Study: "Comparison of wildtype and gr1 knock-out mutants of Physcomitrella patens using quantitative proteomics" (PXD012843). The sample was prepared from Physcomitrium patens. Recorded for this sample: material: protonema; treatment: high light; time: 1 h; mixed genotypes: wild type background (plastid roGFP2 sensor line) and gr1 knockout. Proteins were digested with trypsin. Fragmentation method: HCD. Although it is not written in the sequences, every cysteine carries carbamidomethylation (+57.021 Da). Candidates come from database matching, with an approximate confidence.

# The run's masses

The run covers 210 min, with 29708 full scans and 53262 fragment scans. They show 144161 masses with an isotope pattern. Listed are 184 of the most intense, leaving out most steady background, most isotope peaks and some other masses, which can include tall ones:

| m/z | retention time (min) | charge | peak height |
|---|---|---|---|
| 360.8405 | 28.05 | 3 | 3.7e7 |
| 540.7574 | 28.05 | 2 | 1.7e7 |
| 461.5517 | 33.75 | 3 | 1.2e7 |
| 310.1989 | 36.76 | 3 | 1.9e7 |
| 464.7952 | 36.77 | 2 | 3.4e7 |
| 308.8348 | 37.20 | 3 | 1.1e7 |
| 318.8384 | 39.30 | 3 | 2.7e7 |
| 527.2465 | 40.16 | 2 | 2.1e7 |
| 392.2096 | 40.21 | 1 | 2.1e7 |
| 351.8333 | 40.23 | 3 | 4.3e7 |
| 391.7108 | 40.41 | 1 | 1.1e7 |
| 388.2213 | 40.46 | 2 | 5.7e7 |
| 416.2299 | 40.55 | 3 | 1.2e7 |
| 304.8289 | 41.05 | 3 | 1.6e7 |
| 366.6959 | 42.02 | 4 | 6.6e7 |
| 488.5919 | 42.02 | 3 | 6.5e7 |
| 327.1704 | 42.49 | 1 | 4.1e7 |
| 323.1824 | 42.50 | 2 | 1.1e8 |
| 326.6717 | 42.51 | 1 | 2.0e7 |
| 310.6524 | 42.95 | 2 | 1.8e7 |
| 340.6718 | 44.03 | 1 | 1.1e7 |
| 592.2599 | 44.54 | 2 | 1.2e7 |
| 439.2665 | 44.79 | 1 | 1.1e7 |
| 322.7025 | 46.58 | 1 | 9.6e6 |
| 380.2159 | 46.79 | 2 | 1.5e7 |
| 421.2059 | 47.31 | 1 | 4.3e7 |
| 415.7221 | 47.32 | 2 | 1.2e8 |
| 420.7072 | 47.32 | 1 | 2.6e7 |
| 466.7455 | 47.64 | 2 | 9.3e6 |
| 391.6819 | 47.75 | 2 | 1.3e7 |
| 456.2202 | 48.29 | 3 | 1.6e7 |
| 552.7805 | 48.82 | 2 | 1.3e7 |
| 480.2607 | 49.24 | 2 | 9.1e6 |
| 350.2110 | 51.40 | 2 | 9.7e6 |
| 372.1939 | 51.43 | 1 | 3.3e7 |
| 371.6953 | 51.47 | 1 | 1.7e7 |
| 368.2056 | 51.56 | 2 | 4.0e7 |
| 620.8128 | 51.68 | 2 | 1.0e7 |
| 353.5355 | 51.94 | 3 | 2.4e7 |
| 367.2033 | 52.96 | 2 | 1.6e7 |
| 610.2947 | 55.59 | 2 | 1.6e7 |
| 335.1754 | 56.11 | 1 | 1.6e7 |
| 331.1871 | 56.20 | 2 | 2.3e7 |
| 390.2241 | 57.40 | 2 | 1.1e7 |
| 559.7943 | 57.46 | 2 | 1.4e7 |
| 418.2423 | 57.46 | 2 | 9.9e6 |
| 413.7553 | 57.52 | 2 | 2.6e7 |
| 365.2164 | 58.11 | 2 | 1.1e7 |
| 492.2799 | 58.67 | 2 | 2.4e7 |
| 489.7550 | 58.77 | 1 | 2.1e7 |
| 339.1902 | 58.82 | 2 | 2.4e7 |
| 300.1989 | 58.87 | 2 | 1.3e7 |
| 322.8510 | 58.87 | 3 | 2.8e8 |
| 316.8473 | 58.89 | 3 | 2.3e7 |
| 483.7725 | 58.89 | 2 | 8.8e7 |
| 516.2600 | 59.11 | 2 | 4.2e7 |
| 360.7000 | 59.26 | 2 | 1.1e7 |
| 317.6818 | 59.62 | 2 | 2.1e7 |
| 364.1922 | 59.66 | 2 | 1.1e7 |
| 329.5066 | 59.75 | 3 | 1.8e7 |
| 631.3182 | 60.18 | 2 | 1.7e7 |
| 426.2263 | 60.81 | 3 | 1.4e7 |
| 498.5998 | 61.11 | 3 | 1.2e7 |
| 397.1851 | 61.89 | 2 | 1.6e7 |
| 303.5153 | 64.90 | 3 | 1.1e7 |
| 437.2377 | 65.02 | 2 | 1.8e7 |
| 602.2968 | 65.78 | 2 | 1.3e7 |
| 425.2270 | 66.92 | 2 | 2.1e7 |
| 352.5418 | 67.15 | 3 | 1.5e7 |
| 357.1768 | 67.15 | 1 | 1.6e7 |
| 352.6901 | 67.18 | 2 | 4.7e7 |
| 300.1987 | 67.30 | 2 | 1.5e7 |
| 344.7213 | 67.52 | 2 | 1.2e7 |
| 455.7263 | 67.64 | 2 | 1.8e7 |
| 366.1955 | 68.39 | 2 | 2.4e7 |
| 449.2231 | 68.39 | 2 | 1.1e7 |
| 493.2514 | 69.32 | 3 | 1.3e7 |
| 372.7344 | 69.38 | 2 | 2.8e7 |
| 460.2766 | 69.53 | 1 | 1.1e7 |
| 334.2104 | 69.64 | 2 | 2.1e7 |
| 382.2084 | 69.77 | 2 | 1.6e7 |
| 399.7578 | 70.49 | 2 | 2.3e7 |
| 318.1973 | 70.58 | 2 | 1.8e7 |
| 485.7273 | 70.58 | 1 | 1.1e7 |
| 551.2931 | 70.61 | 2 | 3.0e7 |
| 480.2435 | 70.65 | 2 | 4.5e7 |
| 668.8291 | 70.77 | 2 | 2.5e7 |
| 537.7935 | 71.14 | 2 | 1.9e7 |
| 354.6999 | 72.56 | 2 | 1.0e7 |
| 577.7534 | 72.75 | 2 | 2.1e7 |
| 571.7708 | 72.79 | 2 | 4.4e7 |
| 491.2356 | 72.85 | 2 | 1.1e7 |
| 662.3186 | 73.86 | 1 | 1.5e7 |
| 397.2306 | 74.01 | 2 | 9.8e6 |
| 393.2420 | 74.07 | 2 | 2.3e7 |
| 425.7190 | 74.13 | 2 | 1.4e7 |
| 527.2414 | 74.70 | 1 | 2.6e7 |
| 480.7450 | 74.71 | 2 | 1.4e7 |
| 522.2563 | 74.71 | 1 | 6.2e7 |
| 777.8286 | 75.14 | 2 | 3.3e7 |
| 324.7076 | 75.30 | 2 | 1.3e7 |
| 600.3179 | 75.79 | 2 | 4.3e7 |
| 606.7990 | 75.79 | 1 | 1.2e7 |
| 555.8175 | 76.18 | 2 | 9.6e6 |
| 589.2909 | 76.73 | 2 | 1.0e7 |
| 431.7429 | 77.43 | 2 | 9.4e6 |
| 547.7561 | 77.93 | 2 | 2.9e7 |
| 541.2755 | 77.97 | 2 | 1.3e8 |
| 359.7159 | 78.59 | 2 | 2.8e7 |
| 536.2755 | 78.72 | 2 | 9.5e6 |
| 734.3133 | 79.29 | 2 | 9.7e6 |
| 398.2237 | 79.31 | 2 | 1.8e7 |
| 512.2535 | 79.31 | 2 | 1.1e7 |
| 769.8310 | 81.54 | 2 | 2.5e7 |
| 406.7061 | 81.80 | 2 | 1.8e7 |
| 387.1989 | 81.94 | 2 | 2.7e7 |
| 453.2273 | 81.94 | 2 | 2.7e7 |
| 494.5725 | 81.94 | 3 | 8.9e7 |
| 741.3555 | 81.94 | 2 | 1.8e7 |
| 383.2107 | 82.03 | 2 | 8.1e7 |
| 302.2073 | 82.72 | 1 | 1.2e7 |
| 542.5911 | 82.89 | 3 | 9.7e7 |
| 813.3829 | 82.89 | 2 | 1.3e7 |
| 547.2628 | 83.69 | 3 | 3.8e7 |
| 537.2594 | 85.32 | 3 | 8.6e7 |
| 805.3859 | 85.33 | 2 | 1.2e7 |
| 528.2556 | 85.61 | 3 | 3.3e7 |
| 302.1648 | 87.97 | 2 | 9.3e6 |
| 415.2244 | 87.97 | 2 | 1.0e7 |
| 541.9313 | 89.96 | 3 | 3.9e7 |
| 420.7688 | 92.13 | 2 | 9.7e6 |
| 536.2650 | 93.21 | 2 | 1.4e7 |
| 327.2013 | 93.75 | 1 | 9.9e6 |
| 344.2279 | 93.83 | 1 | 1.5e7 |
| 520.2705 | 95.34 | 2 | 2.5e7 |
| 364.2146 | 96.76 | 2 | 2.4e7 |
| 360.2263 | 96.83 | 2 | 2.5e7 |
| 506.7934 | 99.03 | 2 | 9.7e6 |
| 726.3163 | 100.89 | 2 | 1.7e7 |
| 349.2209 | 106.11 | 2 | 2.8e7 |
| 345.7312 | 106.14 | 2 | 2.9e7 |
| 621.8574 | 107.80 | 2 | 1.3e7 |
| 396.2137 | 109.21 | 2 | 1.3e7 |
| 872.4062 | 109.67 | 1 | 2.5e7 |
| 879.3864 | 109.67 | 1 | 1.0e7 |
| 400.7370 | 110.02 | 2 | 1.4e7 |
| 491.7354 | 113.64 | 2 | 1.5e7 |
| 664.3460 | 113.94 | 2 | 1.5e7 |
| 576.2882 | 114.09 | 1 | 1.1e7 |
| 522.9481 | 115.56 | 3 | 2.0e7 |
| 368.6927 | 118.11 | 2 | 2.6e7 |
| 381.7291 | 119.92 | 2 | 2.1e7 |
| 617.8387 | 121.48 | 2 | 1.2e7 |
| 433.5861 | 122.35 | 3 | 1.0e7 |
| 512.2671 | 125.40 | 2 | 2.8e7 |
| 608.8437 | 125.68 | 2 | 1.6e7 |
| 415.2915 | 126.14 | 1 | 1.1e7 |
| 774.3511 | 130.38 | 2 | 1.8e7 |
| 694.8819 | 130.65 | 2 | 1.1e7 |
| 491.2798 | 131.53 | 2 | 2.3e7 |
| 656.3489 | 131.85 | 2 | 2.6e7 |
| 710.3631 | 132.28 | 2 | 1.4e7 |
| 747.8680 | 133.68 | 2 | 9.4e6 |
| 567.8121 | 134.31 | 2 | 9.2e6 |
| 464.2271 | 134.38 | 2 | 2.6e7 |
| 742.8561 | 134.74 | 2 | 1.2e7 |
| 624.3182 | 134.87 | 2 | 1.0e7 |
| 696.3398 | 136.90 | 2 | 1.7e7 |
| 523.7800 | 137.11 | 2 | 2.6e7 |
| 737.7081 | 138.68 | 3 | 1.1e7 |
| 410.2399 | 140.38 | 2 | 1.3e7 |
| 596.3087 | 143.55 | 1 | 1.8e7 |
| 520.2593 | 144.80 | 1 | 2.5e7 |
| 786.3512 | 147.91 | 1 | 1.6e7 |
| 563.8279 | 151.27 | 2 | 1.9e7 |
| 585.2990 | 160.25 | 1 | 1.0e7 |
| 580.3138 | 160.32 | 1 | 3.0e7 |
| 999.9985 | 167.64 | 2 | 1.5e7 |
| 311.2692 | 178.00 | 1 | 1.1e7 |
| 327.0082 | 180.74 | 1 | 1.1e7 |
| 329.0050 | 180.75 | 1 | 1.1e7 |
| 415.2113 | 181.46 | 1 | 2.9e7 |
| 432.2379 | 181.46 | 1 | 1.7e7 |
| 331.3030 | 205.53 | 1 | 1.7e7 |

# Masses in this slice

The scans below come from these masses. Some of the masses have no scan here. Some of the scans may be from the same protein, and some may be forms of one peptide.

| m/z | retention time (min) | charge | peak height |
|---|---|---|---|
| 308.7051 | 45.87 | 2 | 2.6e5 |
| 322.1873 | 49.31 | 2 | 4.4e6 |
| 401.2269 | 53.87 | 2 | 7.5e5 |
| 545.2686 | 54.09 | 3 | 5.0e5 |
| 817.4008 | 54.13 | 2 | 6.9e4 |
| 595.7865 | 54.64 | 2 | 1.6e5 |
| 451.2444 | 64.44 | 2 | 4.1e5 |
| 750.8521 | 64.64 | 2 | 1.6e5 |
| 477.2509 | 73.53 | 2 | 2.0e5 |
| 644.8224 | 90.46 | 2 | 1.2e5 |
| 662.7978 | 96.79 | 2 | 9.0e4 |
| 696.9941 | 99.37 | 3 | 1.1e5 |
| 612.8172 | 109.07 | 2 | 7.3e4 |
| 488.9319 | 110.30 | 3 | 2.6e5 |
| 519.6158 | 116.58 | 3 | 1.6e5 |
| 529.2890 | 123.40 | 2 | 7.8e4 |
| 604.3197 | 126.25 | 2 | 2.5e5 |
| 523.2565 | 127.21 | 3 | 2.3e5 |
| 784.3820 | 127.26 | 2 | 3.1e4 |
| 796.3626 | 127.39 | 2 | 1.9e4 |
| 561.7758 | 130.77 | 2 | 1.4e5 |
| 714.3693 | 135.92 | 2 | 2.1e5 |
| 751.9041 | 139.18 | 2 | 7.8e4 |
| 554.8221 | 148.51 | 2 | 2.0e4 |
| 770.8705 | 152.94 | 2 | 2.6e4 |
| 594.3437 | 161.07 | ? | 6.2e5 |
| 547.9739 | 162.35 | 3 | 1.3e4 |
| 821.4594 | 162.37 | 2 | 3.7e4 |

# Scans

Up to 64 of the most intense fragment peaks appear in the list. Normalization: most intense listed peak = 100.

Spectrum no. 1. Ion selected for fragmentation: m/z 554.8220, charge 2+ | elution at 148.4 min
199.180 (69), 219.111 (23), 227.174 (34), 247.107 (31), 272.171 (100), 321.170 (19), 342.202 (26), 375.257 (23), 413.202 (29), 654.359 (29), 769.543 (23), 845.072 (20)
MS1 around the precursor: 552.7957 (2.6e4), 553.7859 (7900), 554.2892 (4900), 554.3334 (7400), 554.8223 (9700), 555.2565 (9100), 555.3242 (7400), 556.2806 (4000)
Fragment matches: y2 (272.171) | y6 (654.359) | b2 (227.174) | b3 (342.202) | a2 (199.180)
Top hit: LIDLPGLDPR
Probability correct: 90%

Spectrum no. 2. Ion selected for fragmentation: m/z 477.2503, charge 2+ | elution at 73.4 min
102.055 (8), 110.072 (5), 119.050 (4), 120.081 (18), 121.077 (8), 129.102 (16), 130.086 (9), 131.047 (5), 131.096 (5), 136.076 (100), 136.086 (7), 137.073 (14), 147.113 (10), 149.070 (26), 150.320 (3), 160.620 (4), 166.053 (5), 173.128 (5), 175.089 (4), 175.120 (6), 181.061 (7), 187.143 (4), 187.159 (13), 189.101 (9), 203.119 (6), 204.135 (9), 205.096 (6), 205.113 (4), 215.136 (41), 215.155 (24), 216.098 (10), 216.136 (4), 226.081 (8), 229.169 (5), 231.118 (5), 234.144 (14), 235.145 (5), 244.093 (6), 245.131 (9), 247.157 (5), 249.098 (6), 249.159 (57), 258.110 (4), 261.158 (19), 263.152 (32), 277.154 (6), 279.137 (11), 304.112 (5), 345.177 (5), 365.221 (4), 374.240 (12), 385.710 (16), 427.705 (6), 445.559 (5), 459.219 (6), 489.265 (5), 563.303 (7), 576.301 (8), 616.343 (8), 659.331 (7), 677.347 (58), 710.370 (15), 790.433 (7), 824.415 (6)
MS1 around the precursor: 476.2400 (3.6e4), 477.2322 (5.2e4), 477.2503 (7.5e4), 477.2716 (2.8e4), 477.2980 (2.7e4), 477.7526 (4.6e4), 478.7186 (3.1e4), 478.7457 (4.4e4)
Fragment matches: y1 (147.113) | y2 (204.135) | y3 (261.158) | y4 (374.240) | y5 (489.265) | y6 (576.301) | y7 (677.347) | y8 (790.433) | b2 (277.154) | y1-H2O (129.102) | y1-NH3 (130.086) | y7-H2O (659.331) | a2 (249.159) | int. TSD (304.112) | immonium Y (136.076)
Top hit: YLTSDLGGK
Probability correct: 99%

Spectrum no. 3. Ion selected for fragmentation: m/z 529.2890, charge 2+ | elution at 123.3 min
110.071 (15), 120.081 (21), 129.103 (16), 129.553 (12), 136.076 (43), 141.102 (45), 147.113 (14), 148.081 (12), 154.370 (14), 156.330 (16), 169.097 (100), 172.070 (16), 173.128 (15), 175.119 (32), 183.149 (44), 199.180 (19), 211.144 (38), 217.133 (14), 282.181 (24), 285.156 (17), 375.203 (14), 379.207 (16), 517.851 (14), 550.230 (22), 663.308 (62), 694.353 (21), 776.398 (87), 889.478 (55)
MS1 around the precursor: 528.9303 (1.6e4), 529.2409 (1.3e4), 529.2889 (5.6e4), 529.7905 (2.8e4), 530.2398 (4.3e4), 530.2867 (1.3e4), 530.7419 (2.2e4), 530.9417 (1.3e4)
Fragment matches: y1 (175.119) | y4 (550.230) | y5 (663.308) | y6 (776.398) | y7 (889.478) | b2 (169.097) | b3 (282.181) | a2 (141.102) | int. PI-CO (183.149) | int. PI (211.144)
Top hit: APIILDMER
Probability correct: 50%
Lower-ranked matches: APIIIDMER 50%
Mass alone cannot separate the I and L versions.

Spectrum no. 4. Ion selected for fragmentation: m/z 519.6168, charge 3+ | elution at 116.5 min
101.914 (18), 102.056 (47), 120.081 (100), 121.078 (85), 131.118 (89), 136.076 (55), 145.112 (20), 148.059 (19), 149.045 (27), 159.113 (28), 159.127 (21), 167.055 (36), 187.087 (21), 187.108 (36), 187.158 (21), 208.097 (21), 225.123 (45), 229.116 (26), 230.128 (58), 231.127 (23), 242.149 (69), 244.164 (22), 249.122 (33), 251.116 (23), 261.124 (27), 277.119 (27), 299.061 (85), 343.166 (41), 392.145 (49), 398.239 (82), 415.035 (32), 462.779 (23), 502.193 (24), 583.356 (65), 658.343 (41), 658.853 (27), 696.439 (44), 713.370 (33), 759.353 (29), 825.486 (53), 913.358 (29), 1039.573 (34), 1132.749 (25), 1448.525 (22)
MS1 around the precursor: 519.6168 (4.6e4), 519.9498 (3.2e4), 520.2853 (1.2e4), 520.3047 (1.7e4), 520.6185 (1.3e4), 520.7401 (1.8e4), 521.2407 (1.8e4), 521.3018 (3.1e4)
Fragment matches: y2 (244.164) | y4 (398.239) | y6 (583.356) | y7 (696.439) | y8 (825.486) | y9++ (462.779) | y10 (1039.573) | y12++ (658.343) | b2 (242.149) | y13-H2O++ (713.370) | b2-NH3 (225.123) | int. FED (392.145) | immonium E (102.056) | immonium F (120.081)
Top hit: LQFEDVELGKPGPK
Probability correct: 99%

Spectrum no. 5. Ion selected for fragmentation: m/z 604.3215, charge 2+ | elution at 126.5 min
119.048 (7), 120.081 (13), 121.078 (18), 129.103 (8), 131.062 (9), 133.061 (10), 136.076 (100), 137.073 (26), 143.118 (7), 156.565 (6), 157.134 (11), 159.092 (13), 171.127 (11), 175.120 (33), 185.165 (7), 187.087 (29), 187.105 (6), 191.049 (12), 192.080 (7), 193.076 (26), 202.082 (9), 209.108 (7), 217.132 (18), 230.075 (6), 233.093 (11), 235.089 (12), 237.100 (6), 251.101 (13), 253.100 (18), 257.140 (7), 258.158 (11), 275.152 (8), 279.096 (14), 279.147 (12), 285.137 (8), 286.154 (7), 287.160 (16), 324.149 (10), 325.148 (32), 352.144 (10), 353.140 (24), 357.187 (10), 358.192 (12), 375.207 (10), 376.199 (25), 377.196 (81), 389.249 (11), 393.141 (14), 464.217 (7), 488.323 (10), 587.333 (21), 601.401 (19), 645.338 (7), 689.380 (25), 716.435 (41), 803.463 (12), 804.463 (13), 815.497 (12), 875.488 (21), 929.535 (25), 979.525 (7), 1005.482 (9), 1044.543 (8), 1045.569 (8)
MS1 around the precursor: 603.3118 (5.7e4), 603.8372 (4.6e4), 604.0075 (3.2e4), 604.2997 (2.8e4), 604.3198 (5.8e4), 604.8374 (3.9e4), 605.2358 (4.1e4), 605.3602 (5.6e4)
Fragment matches: y1 (175.120) | y3 (389.249) | y4 (488.323) | y5 (601.401) | y6 (716.435) | y7 (815.497) | y8 (929.535) | b2 (279.096) | b3 (393.141) | a2 (251.101) | immonium Y (136.076)
Top hit: YDNVDLVTIR
Probability correct: 99%

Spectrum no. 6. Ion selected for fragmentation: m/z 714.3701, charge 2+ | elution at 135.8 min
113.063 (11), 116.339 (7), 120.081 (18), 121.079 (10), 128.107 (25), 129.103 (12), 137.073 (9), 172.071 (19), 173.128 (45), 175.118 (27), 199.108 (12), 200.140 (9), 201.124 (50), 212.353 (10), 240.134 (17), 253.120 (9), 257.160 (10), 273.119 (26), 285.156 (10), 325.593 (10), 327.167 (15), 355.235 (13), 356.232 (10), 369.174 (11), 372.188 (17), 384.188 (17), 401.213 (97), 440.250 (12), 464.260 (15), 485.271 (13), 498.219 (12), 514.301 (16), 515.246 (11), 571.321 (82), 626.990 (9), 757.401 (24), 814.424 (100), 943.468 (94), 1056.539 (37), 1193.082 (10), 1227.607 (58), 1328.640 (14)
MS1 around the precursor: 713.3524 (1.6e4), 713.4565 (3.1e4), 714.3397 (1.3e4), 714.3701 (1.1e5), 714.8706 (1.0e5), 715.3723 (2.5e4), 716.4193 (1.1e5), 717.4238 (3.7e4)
Fragment matches: y1 (175.118) | y3 (401.213) | y4 (514.301) | y5 (571.321) | y6 (757.401) | y7 (814.424) | y8 (943.468) | y9 (1056.539) | y11 (1227.607) | y12 (1328.640) | b2 (201.124) | b4 (372.188) | b5 (485.271) | y3-NH3 (384.188) | b3-H2O (240.134) | a2 (173.128) | int. GN (172.071) | int. TGN (273.119) | int. GNL (285.156)
Top hit: VTGNLEGWGLPER
Probability correct: 99%

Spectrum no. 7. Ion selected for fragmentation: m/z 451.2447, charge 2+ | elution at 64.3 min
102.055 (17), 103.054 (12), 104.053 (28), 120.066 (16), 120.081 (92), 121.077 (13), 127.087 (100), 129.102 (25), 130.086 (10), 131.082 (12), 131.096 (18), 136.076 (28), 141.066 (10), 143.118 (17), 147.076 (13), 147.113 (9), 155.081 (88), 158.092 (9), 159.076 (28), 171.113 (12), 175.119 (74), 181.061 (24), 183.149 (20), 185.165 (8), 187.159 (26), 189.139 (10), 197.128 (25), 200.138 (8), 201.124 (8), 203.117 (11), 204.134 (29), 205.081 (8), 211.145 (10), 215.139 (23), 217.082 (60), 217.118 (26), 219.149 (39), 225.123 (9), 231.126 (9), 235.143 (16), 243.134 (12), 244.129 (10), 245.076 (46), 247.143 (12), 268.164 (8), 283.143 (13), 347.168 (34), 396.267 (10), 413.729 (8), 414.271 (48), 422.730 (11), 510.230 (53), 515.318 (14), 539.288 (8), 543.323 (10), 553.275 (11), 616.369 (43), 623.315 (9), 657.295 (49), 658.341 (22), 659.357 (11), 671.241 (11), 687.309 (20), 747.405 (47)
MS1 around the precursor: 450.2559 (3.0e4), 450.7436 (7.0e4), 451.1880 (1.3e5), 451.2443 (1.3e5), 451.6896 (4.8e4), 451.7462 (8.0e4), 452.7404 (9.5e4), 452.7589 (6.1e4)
Fragment matches: y1 (147.113) | y2 (204.134) | y4 (414.271) | y5 (515.318) | y6 (616.369) | y7 (747.405) | y8++ (422.730) | b2 (155.081) | y1-H2O (129.102) | y1-NH3 (130.086) | y8-H2O++ (413.729) | a2 (127.087) | int. PIG (268.164) | immonium M (104.053)
Top hit: GPMTTPIGK
Probability correct: 99%

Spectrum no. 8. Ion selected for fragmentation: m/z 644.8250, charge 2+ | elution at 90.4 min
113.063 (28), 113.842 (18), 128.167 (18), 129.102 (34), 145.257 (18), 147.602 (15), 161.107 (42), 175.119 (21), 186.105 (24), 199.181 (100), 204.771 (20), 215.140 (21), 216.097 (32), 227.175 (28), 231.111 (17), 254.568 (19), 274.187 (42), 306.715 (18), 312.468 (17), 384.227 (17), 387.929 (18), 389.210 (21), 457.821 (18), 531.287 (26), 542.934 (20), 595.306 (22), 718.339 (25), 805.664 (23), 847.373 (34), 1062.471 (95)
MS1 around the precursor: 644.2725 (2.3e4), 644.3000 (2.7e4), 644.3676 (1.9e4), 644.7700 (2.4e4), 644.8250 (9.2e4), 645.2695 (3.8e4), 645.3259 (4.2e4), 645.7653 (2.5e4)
Fragment matches: y1 (175.119) | y2 (274.187) | y3 (389.210) | y6 (718.339) | y7 (847.373) | y9 (1062.471) | b2 (227.175) | a2 (199.181) | int. SQ (216.097)
Top hit: LISQEDVDDVR
Probability correct: 99%

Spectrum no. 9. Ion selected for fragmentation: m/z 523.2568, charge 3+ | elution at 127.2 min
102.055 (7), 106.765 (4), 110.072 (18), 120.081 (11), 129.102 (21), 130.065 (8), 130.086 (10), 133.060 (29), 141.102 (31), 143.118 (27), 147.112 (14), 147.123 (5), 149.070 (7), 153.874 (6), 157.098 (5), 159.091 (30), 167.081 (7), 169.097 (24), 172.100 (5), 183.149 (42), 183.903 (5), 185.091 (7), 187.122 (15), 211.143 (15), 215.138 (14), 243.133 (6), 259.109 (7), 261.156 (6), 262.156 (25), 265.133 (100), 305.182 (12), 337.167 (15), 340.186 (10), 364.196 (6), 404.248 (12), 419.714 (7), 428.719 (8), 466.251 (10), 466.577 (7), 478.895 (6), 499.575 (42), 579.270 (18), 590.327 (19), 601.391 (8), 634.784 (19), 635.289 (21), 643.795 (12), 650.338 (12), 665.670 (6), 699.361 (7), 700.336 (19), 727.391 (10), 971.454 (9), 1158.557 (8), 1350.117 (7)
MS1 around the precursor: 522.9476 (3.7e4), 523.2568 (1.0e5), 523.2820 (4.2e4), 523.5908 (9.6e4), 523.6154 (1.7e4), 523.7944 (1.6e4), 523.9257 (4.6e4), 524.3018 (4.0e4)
Fragment matches: y1 (147.112) | y3 (305.182) | y4 (404.248) | y5 (590.327) | y6 (727.391) | y6++ (364.196) | y7++ (428.719) | y8 (971.454) | y9++ (579.270) | y10++ (643.795) | y11++ (700.336) | y12+++ (499.575) | b2 (169.097) | y1-H2O (129.102) | y1-NH3 (130.086) | y7-H2O++ (419.714) | y10-H2O++ (634.784) | a2 (141.102) | int. PIE (340.186) | immonium E (102.055) | immonium H (110.072) | immonium W (159.091) | y10-H2O++ iso1 (635.289)
Top hit: APIEWDEHWVGTK
Probability correct: 99%

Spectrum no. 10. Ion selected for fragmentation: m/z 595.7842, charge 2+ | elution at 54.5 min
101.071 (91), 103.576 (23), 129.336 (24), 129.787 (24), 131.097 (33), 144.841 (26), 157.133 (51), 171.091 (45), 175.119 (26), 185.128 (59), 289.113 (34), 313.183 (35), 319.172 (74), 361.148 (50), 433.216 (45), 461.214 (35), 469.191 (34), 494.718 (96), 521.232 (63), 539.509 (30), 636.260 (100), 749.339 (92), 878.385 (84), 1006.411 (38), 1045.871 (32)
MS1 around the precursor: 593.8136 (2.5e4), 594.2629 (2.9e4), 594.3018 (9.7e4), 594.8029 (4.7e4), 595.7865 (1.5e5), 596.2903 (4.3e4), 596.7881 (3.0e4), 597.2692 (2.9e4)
Fragment matches: y1 (175.119) | y3 (319.172) | y5 (521.232) | y6 (636.260) | y7 (749.339) | y8 (878.385) | b2 (185.128) | b3 (313.183) | y9-H2O++ (494.718) | a2 (157.133) | immonium Q (101.071)
Top hit: LAQELDSDGSR
Probability correct: 99%

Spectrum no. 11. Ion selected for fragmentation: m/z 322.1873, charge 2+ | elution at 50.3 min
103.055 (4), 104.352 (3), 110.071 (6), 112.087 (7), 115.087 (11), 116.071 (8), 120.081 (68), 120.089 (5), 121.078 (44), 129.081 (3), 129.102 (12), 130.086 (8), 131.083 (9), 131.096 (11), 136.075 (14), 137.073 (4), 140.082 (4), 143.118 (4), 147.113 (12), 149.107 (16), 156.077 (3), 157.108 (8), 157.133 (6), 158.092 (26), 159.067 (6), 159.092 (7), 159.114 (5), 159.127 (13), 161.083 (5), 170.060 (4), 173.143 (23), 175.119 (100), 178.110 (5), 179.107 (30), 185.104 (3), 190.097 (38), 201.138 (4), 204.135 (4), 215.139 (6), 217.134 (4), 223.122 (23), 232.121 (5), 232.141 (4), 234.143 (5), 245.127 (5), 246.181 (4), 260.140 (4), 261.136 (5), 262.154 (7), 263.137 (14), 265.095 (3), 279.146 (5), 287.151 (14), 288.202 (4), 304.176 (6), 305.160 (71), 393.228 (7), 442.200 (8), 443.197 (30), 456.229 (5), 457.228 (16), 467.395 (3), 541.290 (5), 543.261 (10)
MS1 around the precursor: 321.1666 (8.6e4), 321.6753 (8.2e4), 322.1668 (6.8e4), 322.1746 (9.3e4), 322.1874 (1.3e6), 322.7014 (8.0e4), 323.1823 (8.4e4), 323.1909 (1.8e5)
Fragment matches: none
Top hit: no reliable match

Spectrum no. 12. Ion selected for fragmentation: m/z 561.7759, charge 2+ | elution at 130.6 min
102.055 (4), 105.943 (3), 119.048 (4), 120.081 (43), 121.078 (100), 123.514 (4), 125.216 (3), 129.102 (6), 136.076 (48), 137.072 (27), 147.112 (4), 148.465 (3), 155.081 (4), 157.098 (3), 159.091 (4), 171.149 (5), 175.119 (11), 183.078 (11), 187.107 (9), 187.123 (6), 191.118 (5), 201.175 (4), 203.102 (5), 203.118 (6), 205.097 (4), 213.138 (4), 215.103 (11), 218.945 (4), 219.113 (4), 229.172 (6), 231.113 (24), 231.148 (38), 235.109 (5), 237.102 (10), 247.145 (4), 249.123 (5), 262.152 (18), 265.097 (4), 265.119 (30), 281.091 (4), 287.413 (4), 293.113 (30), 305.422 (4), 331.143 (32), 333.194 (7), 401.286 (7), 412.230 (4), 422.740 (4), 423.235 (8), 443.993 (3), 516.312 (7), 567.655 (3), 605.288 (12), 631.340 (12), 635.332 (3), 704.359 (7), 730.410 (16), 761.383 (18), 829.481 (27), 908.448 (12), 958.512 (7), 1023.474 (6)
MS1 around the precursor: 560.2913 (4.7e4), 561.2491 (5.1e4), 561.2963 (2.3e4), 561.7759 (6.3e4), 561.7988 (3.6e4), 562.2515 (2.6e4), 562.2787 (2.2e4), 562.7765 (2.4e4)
Fragment matches: y1 (175.119) | y2 (262.152) | y5 (605.288) | y6 (704.359) | y7 (761.383) | y8 (908.448) | y9 (1023.474) | b2 (215.103) | a2 (187.107) | immonium F (120.081)
Top hit: VDFGVDLDSR
Probability correct: 99%

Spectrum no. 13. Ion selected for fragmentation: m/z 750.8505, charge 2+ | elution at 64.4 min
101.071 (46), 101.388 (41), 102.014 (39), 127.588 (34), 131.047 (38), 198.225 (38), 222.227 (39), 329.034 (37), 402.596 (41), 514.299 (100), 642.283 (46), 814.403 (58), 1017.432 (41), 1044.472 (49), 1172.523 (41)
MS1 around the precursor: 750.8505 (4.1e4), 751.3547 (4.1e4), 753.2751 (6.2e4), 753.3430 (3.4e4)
Fragment matches: y4 (514.299) | y8 (814.403) | y10 (1044.472) | y11 (1172.523) | y12-NH3++ (642.283) | immonium Q (101.071)
Top hit: LSQQDDGGGEPLER
Probability correct: 90%

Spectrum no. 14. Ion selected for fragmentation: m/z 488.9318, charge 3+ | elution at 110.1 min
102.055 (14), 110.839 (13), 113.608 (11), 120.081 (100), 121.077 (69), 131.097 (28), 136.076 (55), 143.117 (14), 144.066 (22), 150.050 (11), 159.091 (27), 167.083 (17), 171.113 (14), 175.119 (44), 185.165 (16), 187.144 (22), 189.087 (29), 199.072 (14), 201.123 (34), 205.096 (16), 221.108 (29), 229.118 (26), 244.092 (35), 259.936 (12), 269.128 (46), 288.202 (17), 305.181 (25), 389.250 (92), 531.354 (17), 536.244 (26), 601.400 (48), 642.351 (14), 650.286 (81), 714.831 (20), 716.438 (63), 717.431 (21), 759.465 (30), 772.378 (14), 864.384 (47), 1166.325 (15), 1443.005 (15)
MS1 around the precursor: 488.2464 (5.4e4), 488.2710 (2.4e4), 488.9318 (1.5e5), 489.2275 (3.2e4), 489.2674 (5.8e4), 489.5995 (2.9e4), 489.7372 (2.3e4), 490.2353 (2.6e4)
Relative to scan 5, the neutral mass is about 257.15 Da heavier. Shared peaks include scan 5's y1, y3, y5 and y6. Shifted by that mass: scan 5's b2 to 536.244 (b4 here), b3 to 650.286 (b5 here).
Fragment matches: y1 (175.119) | y2 (288.202) | y3 (389.250) | y5 (601.400) | y6 (716.438) | b4 (536.244) | b5 (650.286) | b7 (864.384) | immonium Y (136.076)
Top hit: TRYDNVDLVTIR
Probability correct: 99%

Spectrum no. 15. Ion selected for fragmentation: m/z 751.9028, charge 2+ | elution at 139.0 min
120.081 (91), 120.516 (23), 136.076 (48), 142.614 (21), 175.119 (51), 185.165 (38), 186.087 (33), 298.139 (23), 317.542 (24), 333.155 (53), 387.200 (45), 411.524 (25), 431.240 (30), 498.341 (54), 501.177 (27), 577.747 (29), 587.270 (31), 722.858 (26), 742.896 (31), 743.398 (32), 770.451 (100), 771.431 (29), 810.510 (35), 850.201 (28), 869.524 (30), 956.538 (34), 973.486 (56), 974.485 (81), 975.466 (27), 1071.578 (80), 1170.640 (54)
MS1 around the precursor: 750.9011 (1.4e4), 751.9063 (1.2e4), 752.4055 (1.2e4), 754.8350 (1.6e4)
Fragment matches: y1 (175.119) | y4 (498.341) | y7 (770.451) | y8 (869.524) | y9 (956.538) | y10 (1071.578) | y11 (1170.640) | b2 (186.087) | b3 (333.155) | precursor-H2O++ (742.896) | precursor-NH3++ (743.398) | immonium F (120.081)
Top hit: QGFVDSVGNTPLIR
Probability correct: 99%

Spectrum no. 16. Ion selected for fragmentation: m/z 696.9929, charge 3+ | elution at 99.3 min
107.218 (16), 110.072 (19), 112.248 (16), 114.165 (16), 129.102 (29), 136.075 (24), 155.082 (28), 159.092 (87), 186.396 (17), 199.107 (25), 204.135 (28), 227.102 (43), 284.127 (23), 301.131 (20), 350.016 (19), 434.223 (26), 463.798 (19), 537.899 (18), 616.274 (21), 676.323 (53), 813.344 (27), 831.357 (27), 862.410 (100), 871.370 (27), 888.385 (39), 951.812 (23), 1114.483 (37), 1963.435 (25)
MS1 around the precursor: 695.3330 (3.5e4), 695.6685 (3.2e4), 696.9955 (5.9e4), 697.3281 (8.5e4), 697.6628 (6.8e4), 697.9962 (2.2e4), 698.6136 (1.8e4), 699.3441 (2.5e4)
Fragment matches: y2 (204.135) | y4 (434.223) | y6 (676.323) | y7 (862.410) | b7 (831.357) | b8 (888.385) | b10 (1114.483) | y1-H2O (129.102) | b7-H2O (813.344) | b8-NH3 (871.370) | int. GP (155.082) | int. PE-CO (199.107) | int. PE (227.102) | int. GPE (284.127) | int. HY (301.131) | immonium H (110.072) | immonium Y (136.075) | immonium W (159.092)
Top hit: QAHYETTGPEIWNQTEGK
Probability correct: 90%

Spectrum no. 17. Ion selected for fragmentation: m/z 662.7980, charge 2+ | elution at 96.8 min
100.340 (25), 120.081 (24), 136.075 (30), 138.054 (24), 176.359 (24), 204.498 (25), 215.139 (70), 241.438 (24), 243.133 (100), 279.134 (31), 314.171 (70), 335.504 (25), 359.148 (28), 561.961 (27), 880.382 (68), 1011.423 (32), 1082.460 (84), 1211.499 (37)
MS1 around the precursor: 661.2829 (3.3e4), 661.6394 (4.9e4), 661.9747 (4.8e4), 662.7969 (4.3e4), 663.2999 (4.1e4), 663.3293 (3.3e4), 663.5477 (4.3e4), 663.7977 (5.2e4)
Fragment matches: y8 (880.382) | y9 (1011.423) | y10 (1082.460) | y11 (1211.499) | b2 (243.133) | b3 (314.171) | a2 (215.139)
Top hit: LEAMDSATAEMR
Probability correct: 90%

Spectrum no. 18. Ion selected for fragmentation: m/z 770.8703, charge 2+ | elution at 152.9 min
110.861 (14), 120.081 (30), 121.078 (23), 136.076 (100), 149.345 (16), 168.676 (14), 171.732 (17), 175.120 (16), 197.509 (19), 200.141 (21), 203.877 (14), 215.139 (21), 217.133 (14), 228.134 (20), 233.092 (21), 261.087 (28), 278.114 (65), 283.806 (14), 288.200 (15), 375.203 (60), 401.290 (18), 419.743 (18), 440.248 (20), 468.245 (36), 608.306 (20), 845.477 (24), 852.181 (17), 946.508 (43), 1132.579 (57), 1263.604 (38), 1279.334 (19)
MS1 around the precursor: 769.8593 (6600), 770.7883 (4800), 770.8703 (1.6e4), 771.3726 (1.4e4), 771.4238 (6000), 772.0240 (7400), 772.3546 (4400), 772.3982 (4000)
Fragment matches: y1 (175.120) | y2 (288.200) | y3 (401.290) | y7 (845.477) | y8 (946.508) | y10 (1132.579) | y11 (1263.604) | b2 (278.114) | b2-NH3 (261.087) | immonium Y (136.076)
Top hit: YNMGETSIEDLIR
Probability correct: 99%

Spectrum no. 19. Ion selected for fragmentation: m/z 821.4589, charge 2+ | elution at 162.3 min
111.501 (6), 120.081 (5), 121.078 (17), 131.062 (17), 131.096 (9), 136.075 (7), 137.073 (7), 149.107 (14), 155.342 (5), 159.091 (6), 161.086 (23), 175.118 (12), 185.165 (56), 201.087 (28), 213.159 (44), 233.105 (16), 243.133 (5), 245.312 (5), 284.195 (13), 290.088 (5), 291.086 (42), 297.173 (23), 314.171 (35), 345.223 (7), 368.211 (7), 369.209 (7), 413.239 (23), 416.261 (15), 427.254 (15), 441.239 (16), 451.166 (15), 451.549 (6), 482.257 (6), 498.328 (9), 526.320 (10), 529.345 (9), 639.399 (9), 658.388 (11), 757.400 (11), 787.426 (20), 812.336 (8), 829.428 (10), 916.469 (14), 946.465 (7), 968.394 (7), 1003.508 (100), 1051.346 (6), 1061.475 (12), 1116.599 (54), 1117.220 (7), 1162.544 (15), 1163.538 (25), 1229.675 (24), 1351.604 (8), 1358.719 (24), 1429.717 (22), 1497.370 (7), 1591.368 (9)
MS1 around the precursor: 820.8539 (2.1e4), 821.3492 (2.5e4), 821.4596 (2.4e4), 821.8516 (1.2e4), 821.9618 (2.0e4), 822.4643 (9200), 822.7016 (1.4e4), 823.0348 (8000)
Fragment matches: y1 (175.118) | y3 (345.223) | y4 (416.261) | y5 (529.345) | y6 (658.388) | y7 (787.426) | y8 (916.469) | y9 (1003.508) | y10 (1116.599) | y11 (1229.675) | y12 (1358.719) | b2 (213.159) | b3 (284.195) | b4 (413.239) | b5 (526.320) | b6 (639.399) | a2 (185.165) | a5 (498.328) | int. AE (201.087) | int. EL (243.133) | int. IAE (314.171) | int. IAEL (427.254)
Top hit: VIAELLSEEEIAGLR
Probability correct: 99%

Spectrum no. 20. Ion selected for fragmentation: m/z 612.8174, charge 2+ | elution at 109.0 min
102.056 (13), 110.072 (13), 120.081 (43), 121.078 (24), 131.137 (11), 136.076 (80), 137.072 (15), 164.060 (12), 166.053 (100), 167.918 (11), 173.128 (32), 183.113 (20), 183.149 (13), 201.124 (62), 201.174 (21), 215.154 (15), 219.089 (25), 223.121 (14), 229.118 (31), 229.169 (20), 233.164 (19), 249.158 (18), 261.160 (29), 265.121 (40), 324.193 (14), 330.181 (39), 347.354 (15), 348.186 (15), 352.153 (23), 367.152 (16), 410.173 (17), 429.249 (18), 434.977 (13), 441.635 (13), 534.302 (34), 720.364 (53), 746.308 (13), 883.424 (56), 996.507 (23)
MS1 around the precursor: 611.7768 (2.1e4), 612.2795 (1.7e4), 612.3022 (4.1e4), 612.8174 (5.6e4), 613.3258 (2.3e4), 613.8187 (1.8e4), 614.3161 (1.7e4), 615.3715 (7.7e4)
Fragment matches: y4 (534.302) | y6 (720.364) | y7 (883.424) | y8 (996.507) | b2 (229.118) | b3-H2O (324.193) | a1 (102.056) | a2 (201.124) | immonium Y (136.076)
Top hit: EVLYGEPVYR
Probability correct: 90%

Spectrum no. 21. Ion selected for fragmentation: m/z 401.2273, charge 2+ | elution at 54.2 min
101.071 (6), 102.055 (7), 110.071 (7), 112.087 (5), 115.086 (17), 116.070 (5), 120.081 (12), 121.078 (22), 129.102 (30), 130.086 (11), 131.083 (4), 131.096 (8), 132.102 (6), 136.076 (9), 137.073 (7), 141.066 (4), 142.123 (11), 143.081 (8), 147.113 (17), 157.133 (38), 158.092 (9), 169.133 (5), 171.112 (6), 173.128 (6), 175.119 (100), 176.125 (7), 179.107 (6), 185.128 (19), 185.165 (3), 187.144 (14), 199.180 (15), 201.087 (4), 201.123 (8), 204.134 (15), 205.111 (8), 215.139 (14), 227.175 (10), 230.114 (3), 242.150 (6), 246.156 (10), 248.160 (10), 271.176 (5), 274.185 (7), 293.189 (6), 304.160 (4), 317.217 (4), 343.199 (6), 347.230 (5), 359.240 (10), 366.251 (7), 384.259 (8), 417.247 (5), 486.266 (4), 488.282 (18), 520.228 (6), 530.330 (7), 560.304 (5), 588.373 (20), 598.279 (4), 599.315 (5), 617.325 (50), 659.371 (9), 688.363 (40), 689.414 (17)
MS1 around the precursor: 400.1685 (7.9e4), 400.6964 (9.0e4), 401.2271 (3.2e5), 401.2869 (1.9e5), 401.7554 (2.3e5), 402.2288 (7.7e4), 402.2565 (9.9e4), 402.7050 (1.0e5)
Fragment matches: y1 (175.119) | y2 (246.156) | y3 (359.240) | y4 (488.282) | y5 (617.325) | y6 (688.363) | b2 (185.128) | y1-NH3 (158.092) | y5-H2O (599.315) | a2 (157.133) | immonium E (102.055) | immonium R-NH3 (112.087)
Top hit: LAEEIAR
Probability correct: 98%

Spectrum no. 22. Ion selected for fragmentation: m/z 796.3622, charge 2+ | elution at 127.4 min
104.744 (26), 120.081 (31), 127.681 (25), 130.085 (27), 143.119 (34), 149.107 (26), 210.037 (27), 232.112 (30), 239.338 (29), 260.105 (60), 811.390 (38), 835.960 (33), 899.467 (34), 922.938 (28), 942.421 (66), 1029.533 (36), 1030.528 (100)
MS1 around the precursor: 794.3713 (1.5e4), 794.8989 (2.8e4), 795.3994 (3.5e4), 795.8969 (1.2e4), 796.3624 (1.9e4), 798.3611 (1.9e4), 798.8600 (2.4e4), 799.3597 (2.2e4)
Fragment matches: y7 (811.390) | y8 (942.421) | b2 (260.105) | y1-NH3 (130.085) | a2 (232.112)
Top hit: VCYAGVMGSYVEEK
Probability correct: 60%
Lower-ranked matches: other 40%

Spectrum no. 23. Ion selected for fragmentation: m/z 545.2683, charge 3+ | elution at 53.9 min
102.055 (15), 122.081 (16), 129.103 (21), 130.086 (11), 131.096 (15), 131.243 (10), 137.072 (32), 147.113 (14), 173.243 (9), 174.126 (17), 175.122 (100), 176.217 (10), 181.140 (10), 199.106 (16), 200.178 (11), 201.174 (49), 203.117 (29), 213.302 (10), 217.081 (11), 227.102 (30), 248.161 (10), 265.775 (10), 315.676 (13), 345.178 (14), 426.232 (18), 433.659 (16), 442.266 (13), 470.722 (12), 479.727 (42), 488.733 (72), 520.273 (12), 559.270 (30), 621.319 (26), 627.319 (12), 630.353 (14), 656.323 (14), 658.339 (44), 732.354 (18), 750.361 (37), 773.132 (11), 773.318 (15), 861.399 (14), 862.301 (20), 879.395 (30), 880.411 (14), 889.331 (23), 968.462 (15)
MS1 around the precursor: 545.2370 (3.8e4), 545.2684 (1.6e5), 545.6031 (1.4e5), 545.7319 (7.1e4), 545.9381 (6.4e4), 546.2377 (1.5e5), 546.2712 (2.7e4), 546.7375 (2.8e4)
Fragment matches: y1 (147.113) | y2 (248.161) | y5 (520.273) | y6 (621.319) | y7 (750.361) | y8 (879.395) | y9++ (488.733) | b2 (217.081) | b3 (345.178) | b5 (559.270) | b6 (658.339) | y1-H2O (129.103) | y1-NH3 (130.086) | y7-H2O (732.354) | y8-H2O (861.399) | y9-H2O++ (479.727) | b4-H2O (426.232) | int. PE-CO (199.106) | int. PE (227.102) | int. KVDV (442.266) | immonium E (102.055)
Top hit: TDKVDVPEETNTGTK
Probability correct: 99%

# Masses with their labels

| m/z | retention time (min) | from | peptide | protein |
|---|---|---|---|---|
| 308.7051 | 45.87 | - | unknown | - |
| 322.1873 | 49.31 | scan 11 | unknown | - |
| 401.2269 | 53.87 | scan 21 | LAEEIAR | Cysteine synthase 1 (A9TXJ4) |
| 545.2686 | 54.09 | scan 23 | TDKVDVPEETNTGTK | RanBD1 domain-containing protein (A9TF05) |
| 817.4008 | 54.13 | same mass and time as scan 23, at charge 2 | TDKVDVPEETNTGTK | RanBD1 domain-containing protein (A9TF05) |
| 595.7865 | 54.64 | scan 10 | LAQELDSDGSR | dynamin GTPase (A0A2K1J1S6) |
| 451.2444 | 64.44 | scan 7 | GPMTTPIGK | Isopropylmalate dehydrogenase-like domain-containing protein (A9TBJ2) |
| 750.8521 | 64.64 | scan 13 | LSQQDDGGGEPLER | ABC transporter domain-containing protein (A9T8D4) |
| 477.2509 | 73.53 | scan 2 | YLTSDLGGK | Isopropylmalate dehydrogenase-like domain-containing protein (A9TBJ2) |
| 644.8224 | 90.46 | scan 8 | LISQEDVDDVR | CPK11 |
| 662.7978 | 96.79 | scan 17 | LEAMDSATAEMR | ABC transporter domain-containing protein (A9T8D4) |
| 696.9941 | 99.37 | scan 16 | QAHYETTGPEIWNQTEGK | Cysteine synthase 1 (A9TXJ4) |
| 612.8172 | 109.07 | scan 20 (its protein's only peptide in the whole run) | EVLYGEPVYR | HMA domain-containing protein (A0A2K1IEJ7) (rests on one peptide) |
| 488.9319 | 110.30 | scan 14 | TRYDNVDLVTIR | Isopropylmalate dehydrogenase-like domain-containing protein (A9TBJ2) |
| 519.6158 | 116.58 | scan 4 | LQFEDVELGKPGPK | Probable quinone oxidoreductase (A9S4A9) |
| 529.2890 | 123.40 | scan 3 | APIILDMER (I or L uncertain) | dynamin GTPase (A0A2K1J1S6) |
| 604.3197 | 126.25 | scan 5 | YDNVDLVTIR | Isopropylmalate dehydrogenase-like domain-containing protein (A9TBJ2) |
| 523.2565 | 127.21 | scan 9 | APIEWDEHWVGTK | Isopropylmalate dehydrogenase-like domain-containing protein (A9TBJ2) |
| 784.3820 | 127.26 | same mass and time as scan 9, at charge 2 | APIEWDEHWVGTK | Isopropylmalate dehydrogenase-like domain-containing protein (A9TBJ2) |
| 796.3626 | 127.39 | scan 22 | VCYAGVMGSYVEEK (uncertain) | Probable quinone oxidoreductase (A9S4A9), if the peptide is right |
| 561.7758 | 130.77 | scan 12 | VDFGVDLDSR | ABC transporter domain-containing protein (A9T8D4) |
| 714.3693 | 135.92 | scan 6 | VTGNLEGWGLPER | Cysteine synthase 1 (A9TXJ4) |
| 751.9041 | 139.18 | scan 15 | QGFVDSVGNTPLIR | Cysteine synthase 1 (A9TXJ4) |
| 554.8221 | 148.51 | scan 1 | LIDLPGLDPR | dynamin GTPase (A0A2K1J1S6) |
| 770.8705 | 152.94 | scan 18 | YNMGETSIEDLIR | CPK11 |
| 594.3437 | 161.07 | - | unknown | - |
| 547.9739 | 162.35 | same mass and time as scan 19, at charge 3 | VIAELLSEEEIAGLR | CPK11 |
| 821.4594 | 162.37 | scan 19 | VIAELLSEEEIAGLR | CPK11 |

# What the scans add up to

- Scans 1, 3 and 10: 3 peptides of dynamin GTPase (LOC112295339, A0A2K1J1S6). These scans cover residues 82-90, 150-159 and 198-208 of its 947 residues.
- Scans 2, 5, 7, 9 and 14: 5 peptides of Isopropylmalate dehydrogenase-like domain-containing protein (LOC112286491, A9TBJ2). These scans cover residues 75-87, 113-121, 151-162 and 356-364 of its 378 residues.
- Scans 6, 15, 16 and 21: 4 peptides of Cysteine synthase 1 (LOC112292369, A9TXJ4). These scans cover residues 62-75, 191-197, 216-233 and 298-310 of its 414 residues.
- Scans 8, 18 and 19: 3 peptides of non-specific serine/threonine protein kinase (CPK11, A7X9N1). These scans cover residues 167-177, 424-438 and 536-548 of its 593 residues.
- Scans 12, 13 and 17: 3 peptides of ABC transporter domain-containing protein (LOC112277500, A9T8D4). These scans cover residues 166-179, 184-195 and 403-412 of its 597 residues.